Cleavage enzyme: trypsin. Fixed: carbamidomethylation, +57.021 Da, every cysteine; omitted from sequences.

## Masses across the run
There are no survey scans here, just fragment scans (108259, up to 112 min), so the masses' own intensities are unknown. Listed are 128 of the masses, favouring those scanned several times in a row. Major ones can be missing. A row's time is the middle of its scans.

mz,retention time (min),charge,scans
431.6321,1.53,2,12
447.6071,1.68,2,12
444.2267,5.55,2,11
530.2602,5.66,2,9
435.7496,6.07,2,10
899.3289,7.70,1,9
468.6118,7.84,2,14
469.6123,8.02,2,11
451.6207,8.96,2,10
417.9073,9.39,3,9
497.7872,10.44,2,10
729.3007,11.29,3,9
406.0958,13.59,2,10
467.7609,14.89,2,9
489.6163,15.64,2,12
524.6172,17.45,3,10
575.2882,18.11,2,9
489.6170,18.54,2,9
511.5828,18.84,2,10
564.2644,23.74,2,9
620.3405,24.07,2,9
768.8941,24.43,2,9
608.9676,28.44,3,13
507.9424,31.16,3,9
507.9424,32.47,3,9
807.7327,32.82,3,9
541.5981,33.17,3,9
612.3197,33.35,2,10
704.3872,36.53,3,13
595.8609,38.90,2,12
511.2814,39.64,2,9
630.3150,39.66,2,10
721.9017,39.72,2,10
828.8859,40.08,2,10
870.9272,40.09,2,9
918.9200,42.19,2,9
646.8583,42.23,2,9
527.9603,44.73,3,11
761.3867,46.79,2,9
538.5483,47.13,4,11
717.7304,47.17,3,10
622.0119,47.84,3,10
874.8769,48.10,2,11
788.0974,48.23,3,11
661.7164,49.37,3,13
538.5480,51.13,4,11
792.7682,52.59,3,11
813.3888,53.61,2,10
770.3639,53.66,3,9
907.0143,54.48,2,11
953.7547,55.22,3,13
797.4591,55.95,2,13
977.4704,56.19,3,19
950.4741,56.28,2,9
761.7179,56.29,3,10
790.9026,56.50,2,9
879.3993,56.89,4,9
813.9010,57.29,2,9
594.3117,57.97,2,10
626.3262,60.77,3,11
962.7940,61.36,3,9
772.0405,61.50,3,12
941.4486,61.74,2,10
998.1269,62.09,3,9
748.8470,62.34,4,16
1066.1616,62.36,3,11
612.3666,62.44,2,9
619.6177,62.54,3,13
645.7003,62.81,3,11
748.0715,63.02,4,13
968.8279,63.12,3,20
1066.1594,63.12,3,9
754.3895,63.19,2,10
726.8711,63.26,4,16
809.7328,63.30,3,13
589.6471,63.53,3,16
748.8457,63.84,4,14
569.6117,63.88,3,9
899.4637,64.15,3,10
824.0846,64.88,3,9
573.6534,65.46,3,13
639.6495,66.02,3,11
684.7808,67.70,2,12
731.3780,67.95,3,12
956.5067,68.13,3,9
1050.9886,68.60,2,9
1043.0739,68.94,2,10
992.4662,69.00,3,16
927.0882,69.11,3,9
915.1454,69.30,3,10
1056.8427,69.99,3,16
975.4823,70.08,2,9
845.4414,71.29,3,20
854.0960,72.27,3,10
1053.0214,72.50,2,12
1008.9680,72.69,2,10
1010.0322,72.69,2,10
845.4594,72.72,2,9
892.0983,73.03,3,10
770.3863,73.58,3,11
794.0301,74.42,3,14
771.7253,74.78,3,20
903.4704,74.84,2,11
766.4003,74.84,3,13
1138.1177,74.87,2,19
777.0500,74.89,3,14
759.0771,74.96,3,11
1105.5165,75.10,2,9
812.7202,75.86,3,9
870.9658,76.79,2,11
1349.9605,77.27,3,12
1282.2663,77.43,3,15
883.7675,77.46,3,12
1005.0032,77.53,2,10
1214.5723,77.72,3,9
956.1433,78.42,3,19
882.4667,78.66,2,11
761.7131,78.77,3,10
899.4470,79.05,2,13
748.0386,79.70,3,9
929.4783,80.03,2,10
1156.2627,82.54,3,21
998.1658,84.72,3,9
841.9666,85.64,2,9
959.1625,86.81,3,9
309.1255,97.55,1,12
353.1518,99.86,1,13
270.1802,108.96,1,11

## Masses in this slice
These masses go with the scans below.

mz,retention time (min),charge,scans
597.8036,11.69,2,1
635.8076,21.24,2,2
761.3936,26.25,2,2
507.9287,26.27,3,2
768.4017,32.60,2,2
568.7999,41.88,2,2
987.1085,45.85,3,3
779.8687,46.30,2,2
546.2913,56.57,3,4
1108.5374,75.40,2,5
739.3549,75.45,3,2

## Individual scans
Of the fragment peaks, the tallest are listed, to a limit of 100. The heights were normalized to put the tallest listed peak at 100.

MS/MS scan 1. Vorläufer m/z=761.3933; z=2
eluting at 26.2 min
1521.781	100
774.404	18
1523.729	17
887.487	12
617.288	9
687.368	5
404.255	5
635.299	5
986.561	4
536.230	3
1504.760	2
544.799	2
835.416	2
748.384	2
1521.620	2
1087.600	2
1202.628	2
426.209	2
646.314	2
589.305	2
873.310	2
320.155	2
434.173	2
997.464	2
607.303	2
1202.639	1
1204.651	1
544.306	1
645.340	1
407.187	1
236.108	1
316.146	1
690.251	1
Best hit: GYVDTVISPADTRK
Confidence in the match: 0.99
Other candidates: -
Peak labels:
ion	m/z
y3+	404.255
y6+	687.368
y7+	774.404
y8+	887.487
y9+	986.561
y10+	1087.600
y10++	544.306
y11+	1202.639
b3+	320.155
b5+	536.230
b6+	635.299
b7+	748.384
b8+	835.416
b6-H2O+	617.288
a6+	607.303
precursor+	1521.781
internal VDT	316.146

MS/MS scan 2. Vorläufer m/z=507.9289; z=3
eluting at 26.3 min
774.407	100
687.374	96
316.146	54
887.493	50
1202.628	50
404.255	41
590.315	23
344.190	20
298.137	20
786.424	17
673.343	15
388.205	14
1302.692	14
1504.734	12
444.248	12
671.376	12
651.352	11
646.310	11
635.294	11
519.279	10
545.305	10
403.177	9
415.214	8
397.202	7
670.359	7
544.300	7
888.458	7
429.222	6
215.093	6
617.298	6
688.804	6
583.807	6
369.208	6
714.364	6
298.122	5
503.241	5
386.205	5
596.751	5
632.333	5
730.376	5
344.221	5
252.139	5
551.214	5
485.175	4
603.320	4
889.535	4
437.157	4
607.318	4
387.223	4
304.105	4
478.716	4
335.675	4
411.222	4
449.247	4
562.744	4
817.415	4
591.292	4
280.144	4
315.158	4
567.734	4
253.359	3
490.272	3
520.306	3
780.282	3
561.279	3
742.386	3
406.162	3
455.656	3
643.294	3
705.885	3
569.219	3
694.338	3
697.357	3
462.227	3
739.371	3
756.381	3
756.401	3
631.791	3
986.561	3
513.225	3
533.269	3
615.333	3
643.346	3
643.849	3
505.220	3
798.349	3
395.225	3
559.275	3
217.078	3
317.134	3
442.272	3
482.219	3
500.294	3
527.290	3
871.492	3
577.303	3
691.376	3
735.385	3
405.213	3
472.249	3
The same neutral mass as scan 1, in a different charge state and at about the same time. Shared peaks include scan 1's b6+, y3+, y6+, y7+, y8+, y9+, y10++ and y11+.
Best hit: GYVDTVISPADTRK
Confidence in the match: 0.99
Other candidates: -
Peak labels:
ion	m/z
y3+	404.255
y4+	519.279
y5+	590.315
y6+	687.374
y6++	344.190
y7+	774.407
y8+	887.493
y8++	444.248
y9+	986.561
y10++	544.300
y11+	1202.628
y12++	651.352
b6+	635.294
y6-NH3+	670.359
y6-NH3++	335.675
y7-H2O+	756.401
b6-H2O+	617.298
b7-H2O+	730.376
b8-H2O+	817.415
internal DT	217.078
internal VDT-H2O	298.137
internal VDT	316.146
internal ISPA	369.208
internal VDTV	415.214

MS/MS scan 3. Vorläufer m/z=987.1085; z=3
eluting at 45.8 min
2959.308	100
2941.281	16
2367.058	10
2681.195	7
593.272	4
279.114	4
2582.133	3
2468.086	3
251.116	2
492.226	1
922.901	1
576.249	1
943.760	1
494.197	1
Best hit: MFVNTPNALEGNNTDKCDTAAADFQSK
Confidence in the match: 0.60
Other candidates: -
Peak labels:
ion	m/z
y22+	2367.058
y23+	2468.086
y24+	2582.133
y25+	2681.195
b2+	279.114
b4+	492.226
b5+	593.272
b5-NH3+	576.249
precursor+	2959.308

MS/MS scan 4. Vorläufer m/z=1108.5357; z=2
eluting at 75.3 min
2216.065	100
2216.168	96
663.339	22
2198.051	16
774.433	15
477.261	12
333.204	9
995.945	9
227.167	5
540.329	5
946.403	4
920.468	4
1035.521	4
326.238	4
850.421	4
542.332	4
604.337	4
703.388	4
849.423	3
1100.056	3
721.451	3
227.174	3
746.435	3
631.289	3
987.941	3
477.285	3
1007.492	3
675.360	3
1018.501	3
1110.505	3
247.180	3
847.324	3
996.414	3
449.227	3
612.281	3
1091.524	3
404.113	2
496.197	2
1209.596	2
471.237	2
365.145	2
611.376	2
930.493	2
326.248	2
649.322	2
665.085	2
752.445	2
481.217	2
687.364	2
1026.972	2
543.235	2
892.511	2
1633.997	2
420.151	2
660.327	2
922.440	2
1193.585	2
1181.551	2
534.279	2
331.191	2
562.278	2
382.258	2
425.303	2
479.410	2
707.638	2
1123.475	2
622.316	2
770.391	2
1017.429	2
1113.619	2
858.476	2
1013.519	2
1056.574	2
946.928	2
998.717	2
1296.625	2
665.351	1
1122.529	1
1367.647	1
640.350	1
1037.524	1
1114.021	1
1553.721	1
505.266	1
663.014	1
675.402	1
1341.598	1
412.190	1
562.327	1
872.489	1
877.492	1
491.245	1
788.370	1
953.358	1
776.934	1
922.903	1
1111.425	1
Best hit: LLVVDYATCSSSAWWGSSVK
Confidence in the match: 0.99
Other candidates: -
Peak labels:
ion	m/z
y5+	477.261
y6+	663.339
y7+	849.423
y8+	920.468
y9+	1007.492
y11+	1181.551
y12+	1341.598
b2+	227.174
b3+	326.248
b5+	540.329
b7+	774.433
b9+	1035.521
b10+	1122.529
b11+	1209.596
b12+	1296.625
b13+	1367.647
b14+	1553.721
precursor+	2216.065
y7+ iso1	850.421

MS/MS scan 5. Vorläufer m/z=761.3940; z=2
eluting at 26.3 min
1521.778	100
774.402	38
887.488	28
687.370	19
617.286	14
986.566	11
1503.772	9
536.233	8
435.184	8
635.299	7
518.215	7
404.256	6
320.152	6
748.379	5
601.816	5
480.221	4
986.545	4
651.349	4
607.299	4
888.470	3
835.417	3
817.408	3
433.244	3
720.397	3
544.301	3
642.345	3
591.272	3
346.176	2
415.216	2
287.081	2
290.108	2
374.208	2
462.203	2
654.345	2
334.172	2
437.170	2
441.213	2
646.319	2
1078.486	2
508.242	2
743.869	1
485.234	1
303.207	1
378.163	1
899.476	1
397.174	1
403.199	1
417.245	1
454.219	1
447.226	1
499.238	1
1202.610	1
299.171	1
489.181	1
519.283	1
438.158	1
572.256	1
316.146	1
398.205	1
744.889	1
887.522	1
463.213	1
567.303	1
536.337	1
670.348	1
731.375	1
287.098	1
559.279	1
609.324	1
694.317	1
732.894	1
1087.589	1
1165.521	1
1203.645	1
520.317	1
The same precursor as scan 1 and at about the same time. Shared peaks include that scan's b8+, y3+, y6+, y7+, y8+, y9+, y10+ and y10++.
Best hit: GYVDTVISPADTRK
Confidence in the match: 0.99
Other candidates: -
Peak labels:
ion	m/z
y2+	303.207
y3+	404.256
y4+	519.283
y6+	687.370
y7+	774.402
y8+	887.488
y9+	986.566
y10+	1087.589
y10++	544.301
y11+	1202.610
y11++	601.816
y12++	651.349
y13++	732.894
b3+	320.152
b4+	435.184
b5+	536.233
b6+	635.299
b7+	748.379
b8+	835.417
y6-NH3+	670.348
y12-H2O++	642.345
b5-H2O+	518.215
b6-H2O+	617.286
b8-H2O+	817.408
a6+	607.299
precursor+	1521.778
internal VDT	316.146
internal YVD	378.163
internal VDTV	415.216

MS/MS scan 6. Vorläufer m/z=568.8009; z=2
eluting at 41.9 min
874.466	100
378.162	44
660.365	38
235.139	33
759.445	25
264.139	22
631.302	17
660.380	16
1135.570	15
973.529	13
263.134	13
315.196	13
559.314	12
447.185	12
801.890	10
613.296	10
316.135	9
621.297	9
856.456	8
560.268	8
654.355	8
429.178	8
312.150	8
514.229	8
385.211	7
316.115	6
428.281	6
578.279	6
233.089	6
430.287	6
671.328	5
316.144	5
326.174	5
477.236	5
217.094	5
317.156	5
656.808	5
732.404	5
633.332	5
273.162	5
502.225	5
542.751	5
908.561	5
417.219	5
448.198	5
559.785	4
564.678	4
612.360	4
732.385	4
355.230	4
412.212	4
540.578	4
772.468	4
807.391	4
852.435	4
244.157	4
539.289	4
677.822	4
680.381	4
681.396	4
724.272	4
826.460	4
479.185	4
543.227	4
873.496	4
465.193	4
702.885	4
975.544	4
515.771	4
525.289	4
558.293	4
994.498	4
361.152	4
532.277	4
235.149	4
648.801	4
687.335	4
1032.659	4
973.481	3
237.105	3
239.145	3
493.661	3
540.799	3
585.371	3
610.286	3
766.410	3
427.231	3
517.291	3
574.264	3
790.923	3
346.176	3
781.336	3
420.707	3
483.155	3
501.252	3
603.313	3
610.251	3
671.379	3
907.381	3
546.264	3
Best hit: YVDVTMIAPK
Confidence in the match: 0.99
Other candidates: -
Peak labels:
ion	m/z
y3+	315.196
y4+	428.281
y5+	559.314
y6+	660.380
y7+	759.445
y8+	874.466
y9+	973.529
b2+	263.134
b3+	378.162
b4+	477.236
b5+	578.279
y8-H2O+	856.456
b5-H2O+	560.268
a2+	235.139
internal TMI	346.176
internal DVTM	447.185

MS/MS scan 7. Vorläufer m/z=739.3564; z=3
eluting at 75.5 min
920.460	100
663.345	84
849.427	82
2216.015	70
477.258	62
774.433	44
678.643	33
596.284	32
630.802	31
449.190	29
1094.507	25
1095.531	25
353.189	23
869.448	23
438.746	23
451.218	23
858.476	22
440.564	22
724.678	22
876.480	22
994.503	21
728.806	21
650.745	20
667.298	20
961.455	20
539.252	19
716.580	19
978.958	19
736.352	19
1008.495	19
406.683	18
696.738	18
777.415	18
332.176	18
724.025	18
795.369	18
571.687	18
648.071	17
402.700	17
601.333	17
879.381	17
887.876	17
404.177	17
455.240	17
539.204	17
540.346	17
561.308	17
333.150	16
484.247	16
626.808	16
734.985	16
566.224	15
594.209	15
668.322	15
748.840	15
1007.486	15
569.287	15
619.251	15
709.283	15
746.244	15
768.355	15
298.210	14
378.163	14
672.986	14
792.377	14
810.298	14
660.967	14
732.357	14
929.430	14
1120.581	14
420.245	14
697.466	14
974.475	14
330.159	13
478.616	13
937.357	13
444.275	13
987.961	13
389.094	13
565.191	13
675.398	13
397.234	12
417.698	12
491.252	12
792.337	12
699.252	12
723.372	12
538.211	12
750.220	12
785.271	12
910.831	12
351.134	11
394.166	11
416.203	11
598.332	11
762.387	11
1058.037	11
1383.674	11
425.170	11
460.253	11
The same neutral mass as scan 4, at another charge and at about the same time. Shared peaks include scan 4's b7+, y5+, y6+, y7+, y8+ and y9+.
Best hit: LLVVDYATCSSSAWWGSSVK
Confidence in the match: 0.90
Other candidates: -
Peak labels:
ion	m/z
y4+	420.245
y5+	477.258
y6+	663.345
y6++	332.176
y7+	849.427
y8+	920.460
y9+	1007.486
y10+	1094.507
b5+	540.346
b7+	774.433
y7-H2O++	416.203
y10-NH3++	539.252
y14-NH3++	748.840
y16-NH3++	887.876
internal VDY	378.163
y9+ iso1	1008.495

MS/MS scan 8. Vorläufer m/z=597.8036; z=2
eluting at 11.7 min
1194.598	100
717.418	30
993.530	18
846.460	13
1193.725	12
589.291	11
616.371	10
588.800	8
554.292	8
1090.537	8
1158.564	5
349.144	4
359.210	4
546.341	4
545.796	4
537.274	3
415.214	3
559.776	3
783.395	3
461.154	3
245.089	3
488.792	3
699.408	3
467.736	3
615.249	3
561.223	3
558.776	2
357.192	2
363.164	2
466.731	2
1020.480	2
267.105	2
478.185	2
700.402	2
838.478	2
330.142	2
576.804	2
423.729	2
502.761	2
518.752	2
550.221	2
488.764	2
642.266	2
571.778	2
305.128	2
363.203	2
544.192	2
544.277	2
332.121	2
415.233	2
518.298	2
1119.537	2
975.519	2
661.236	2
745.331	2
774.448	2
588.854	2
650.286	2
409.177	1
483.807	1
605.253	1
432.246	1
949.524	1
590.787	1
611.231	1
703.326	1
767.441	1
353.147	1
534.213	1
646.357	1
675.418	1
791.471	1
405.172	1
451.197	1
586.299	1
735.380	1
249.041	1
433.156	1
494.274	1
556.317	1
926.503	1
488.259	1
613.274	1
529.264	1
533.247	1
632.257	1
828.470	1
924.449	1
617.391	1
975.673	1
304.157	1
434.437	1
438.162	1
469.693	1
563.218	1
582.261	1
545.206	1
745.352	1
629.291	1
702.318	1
Best hit: SNFETAIKER
Confidence in the match: 0.99
Other candidates: -
Peak labels:
ion	m/z
y2+	304.157
y3+	432.246
y5+	616.371
y6+	717.418
y6++	359.210
y7+	846.460
y7++	423.729
y8+	993.530
y9++	554.292
b3+	349.144
b4+	478.185
b6+	650.286
b9+	1020.480
y3-NH3+	415.233
y6-H2O+	699.408
y6-NH3+	700.402
y7-H2O+	828.470
y7-NH3++	415.214
y8-H2O+	975.519
y8-H2O++	488.259
y8-NH3++	488.764
y9-NH3+	1090.537
b3-NH3+	332.121
b4-NH3+	461.154
b5-H2O+	561.223
b6-H2O+	632.257
b7-H2O+	745.352
precursor-H2O++	588.800
precursor-NH3++	589.291
precursor+	1194.598

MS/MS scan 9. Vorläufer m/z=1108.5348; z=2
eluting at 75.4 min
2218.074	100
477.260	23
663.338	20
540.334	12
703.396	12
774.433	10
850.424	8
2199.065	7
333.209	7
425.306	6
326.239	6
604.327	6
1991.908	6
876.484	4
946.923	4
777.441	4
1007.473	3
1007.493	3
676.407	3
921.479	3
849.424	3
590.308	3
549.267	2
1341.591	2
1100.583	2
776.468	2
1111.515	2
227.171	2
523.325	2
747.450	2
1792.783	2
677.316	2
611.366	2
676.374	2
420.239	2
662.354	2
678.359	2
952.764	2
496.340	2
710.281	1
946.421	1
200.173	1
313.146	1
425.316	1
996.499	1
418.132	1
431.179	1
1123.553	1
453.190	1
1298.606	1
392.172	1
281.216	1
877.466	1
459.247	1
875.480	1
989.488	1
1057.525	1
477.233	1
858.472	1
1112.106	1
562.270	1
Same precursor as scan 4 and at about the same time. The peaks in common include scan 4's b3+, b5+, b7+, y5+, y6+, y7+, y9+ and y12+.
Best hit: LLVVDYATCSSSAWWGSSVK
Confidence in the match: 0.99
Other candidates: -
Peak labels:
ion	m/z
y3+	333.209
y4+	420.239
y5+	477.260
y6+	663.338
y7+	849.424
y9+	1007.493
y12+	1341.591
b2+	227.171
b3+	326.239
b4+	425.316
b5+	540.334
b6+	703.396
b7+	774.433
b8+	875.480
y5-H2O+	459.247
y9-H2O+	989.488
internal VVDY	477.233

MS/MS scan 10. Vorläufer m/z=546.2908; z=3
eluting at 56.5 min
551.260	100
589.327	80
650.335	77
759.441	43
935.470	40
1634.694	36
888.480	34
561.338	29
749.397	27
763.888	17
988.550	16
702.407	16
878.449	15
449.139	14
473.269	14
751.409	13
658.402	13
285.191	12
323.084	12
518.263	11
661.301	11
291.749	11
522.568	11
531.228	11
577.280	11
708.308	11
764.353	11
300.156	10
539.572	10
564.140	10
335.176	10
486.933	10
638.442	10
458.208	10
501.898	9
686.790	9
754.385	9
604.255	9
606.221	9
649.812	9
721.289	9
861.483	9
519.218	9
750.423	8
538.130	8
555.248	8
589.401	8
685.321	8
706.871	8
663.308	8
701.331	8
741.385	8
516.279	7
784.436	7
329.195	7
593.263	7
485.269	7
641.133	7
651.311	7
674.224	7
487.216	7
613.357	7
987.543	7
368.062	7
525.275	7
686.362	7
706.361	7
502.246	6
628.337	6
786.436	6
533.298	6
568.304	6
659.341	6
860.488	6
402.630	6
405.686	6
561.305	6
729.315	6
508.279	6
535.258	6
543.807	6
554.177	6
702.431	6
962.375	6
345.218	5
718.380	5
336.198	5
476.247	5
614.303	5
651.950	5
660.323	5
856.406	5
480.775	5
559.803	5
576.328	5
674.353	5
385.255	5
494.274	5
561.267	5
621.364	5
Best hit: KFAELLGEVVTDSTK
Confidence in the match: 0.99
Other candidates: -
Peak labels:
ion	m/z
y5+	551.260
y6+	650.335
y7+	749.397
y8+	878.449
y9+	935.470
b4+	476.247
b5+	589.327
b6+	702.407
b7+	759.441
b8+	888.480
b9+	987.543
b9++	494.274
b10++	543.807
b3-H2O+	329.195
b9-H2O++	485.269
b13-H2O++	686.362
a5+	561.338

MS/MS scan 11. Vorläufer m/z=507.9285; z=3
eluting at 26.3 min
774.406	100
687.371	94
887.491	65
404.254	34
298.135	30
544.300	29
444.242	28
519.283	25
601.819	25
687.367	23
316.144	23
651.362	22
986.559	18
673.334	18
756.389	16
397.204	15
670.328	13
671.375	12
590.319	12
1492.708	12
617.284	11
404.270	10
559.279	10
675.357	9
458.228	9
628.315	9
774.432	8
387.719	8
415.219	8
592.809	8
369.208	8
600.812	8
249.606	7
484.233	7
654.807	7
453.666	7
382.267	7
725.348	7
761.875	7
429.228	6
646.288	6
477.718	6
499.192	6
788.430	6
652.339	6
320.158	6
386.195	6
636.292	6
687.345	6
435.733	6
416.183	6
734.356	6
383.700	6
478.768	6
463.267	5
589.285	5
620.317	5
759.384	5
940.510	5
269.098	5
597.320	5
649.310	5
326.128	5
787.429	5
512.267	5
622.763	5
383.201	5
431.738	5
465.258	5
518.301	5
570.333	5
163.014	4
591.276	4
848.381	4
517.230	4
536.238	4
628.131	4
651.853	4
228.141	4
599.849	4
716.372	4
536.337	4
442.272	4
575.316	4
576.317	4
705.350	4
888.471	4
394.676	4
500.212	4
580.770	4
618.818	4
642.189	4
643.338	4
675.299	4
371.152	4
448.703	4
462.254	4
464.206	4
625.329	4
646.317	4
The same precursor as scan 2 and at about the same time. The peaks in common include that scan's y5+, y6+, y7+, y8+, y8++, y9+, y10++ and y12++.
Best hit: GYVDTVISPADTRK
Confidence in the match: 0.99
Other candidates: -
Peak labels:
ion	m/z
y3+	404.270
y4+	519.283
y5+	590.319
y6+	687.371
y7+	774.406
y8+	887.491
y8++	444.242
y9+	986.559
y10++	544.300
y11++	601.819
y12++	651.362
b3+	320.158
b5+	536.238
y7-H2O+	756.389
y8-NH3++	435.733
y11-H2O++	592.809
b6-H2O+	617.284
internal ISPA	369.208
internal SPAD	371.152
internal VDTV	415.219

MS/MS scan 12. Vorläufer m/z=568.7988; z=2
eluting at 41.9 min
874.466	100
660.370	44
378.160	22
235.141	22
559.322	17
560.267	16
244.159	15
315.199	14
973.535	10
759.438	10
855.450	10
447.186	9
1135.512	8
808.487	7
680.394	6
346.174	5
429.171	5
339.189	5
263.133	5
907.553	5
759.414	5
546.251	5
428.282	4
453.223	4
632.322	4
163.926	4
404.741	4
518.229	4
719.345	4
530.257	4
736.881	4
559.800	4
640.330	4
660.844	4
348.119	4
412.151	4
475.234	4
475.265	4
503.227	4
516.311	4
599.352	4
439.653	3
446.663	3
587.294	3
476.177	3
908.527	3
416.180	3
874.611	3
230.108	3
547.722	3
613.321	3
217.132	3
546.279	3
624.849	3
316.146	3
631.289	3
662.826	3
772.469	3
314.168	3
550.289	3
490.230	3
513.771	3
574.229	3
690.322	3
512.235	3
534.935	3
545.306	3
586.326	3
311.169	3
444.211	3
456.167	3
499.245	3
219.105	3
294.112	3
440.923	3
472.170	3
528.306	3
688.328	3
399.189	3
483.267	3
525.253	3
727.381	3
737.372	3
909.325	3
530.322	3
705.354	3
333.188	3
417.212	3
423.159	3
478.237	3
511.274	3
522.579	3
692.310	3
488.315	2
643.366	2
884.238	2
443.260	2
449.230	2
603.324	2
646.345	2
The same precursor as scan 6 and at about the same time. Shared peaks include scan 6's b3+, y3+, y4+, y5+, y6+, y7+, y8+ and y9+.
Best hit: YVDVTMIAPK
Confidence in the match: 0.99
Other candidates: -
Peak labels:
ion	m/z
y3+	315.199
y4+	428.282
y5+	559.322
y6+	660.370
y7+	759.438
y8+	874.466
y9+	973.535
b2+	263.133
b3+	378.160
b5-H2O+	560.267
a2+	235.141
precursor-H2O++	559.800
internal VDV	314.168
internal DVT	316.146
internal TMI	346.174
internal TMIA	417.212
internal DVTM	447.186

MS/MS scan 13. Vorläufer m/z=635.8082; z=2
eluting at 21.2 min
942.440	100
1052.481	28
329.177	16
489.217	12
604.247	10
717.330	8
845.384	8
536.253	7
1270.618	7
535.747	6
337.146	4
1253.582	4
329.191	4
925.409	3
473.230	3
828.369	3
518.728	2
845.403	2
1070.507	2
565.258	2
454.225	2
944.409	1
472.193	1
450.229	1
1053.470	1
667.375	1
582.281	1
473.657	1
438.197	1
Best hit: SLQPQLDCGPR
Confidence in the match: 0.99
Other candidates: -
Peak labels:
ion	m/z
y3+	329.191
y4+	489.217
y5+	604.247
y6+	717.330
y7+	845.384
y9+	1070.507
y9++	535.747
b3+	329.177
b6+	667.375
b8+	942.440
y4-NH3+	472.193
y7-NH3+	828.369
y9-H2O+	1052.481
y9-NH3+	1053.470
b8-NH3+	925.409
precursor+	1270.618
internal PQLD	454.225
y9++ iso1	536.253

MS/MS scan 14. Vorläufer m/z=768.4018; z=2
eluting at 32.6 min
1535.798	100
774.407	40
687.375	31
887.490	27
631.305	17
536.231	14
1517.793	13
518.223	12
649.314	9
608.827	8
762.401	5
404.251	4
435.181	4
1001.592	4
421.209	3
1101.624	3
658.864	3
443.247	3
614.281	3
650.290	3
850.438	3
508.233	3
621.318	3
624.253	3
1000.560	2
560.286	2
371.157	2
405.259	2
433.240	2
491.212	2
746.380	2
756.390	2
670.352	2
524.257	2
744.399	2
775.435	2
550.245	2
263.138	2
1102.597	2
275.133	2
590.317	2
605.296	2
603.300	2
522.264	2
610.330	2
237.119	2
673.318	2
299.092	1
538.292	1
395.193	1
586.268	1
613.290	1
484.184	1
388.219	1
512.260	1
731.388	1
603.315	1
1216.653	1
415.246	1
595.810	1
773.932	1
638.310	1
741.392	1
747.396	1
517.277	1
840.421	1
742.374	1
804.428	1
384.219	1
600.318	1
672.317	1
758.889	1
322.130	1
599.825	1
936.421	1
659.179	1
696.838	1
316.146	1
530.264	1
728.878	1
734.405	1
Best hit: unknown

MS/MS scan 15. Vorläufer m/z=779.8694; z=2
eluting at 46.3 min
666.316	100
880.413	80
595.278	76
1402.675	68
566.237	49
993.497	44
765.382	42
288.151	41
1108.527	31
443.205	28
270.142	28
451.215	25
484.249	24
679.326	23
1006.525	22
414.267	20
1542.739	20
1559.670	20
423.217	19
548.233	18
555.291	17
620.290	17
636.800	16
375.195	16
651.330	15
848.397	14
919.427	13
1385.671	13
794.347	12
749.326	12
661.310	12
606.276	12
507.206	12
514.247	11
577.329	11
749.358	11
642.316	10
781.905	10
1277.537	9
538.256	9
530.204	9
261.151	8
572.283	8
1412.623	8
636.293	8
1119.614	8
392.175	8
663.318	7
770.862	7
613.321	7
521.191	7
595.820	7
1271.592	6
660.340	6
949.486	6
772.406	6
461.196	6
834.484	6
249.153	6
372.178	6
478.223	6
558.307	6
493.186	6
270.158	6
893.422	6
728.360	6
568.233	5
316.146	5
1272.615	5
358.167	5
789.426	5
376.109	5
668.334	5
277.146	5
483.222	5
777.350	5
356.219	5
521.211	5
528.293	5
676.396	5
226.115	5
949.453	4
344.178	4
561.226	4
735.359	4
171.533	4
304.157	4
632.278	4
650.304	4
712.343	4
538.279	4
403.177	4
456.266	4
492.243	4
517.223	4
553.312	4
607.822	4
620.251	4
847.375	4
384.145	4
Best hit: SSLYDIDVAGYNNK
Confidence in the match: 0.99
Other candidates: -
Peak labels:
ion	m/z
y2+	261.151
y3+	375.195
y4+	538.256
y5+	595.278
y6+	666.316
y7+	765.382
y8+	880.413
y9+	993.497
y10+	1108.527
y11+	1271.592
y11++	636.293
b3+	288.151
b4+	451.215
b5+	566.237
b6+	679.326
b7+	794.347
b8+	893.422
b13+	1412.623
y3-NH3+	358.167
b3-H2O+	270.142
b5-H2O+	548.233
b6-H2O+	661.310
a4+	423.217
a6+	651.330
precursor-H2O++	770.862
internal YDID	507.206

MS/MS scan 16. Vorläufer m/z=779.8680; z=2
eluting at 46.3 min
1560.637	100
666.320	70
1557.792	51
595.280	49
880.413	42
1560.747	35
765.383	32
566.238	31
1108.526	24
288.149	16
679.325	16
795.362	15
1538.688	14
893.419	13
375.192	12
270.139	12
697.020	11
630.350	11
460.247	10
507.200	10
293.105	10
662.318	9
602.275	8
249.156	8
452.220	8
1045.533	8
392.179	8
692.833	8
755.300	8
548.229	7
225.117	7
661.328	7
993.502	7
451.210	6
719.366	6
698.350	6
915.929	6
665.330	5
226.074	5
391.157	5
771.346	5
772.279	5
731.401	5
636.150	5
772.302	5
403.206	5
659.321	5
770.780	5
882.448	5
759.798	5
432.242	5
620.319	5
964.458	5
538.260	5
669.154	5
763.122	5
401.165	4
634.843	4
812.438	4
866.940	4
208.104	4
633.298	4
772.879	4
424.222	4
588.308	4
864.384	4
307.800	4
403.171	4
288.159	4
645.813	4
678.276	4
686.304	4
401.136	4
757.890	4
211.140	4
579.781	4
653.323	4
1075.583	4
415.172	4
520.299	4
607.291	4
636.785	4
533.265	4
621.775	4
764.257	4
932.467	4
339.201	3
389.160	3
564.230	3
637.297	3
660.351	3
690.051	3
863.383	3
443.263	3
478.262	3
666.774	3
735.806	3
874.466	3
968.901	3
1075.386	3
The same precursor as scan 15 and at about the same time. The peaks in common include scan 15's y3+, y4+, y5+, y6+, y7+, y8+, y9+ and y10+.
Best hit: SSLYDIDVAGYNNK
Confidence in the match: 0.99
Other candidates: -
Peak labels:
ion	m/z
y3+	375.192
y4+	538.260
y5+	595.280
y6+	666.320
y7+	765.383
y8+	880.413
y9+	993.502
y10+	1108.526
y12++	692.833
b3+	288.159
b4+	451.210
b5+	566.238
b6+	679.325
b8+	893.419
b9+	964.458
y8-NH3+	863.383
b3-H2O+	270.139
b5-H2O+	548.229
b6-H2O+	661.328
precursor-NH3++	771.346
internal LYD	392.179

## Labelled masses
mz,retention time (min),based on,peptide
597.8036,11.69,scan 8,SNFETAIKER
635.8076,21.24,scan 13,SLQPQLDCGPR
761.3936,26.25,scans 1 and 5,GYVDTVISPADTRK
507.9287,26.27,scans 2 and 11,GYVDTVISPADTRK
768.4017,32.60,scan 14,unlabelled
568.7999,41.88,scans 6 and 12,YVDVTMIAPK
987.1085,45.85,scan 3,MFVNTPNALEGNNTDKCDTAAADFQSK (uncertain)
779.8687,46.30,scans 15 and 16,SSLYDIDVAGYNNK
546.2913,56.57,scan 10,KFAELLGEVVTDSTK
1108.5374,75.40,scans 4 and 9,LLVVDYATCSSSAWWGSSVK
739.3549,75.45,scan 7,LLVVDYATCSSSAWWGSSVK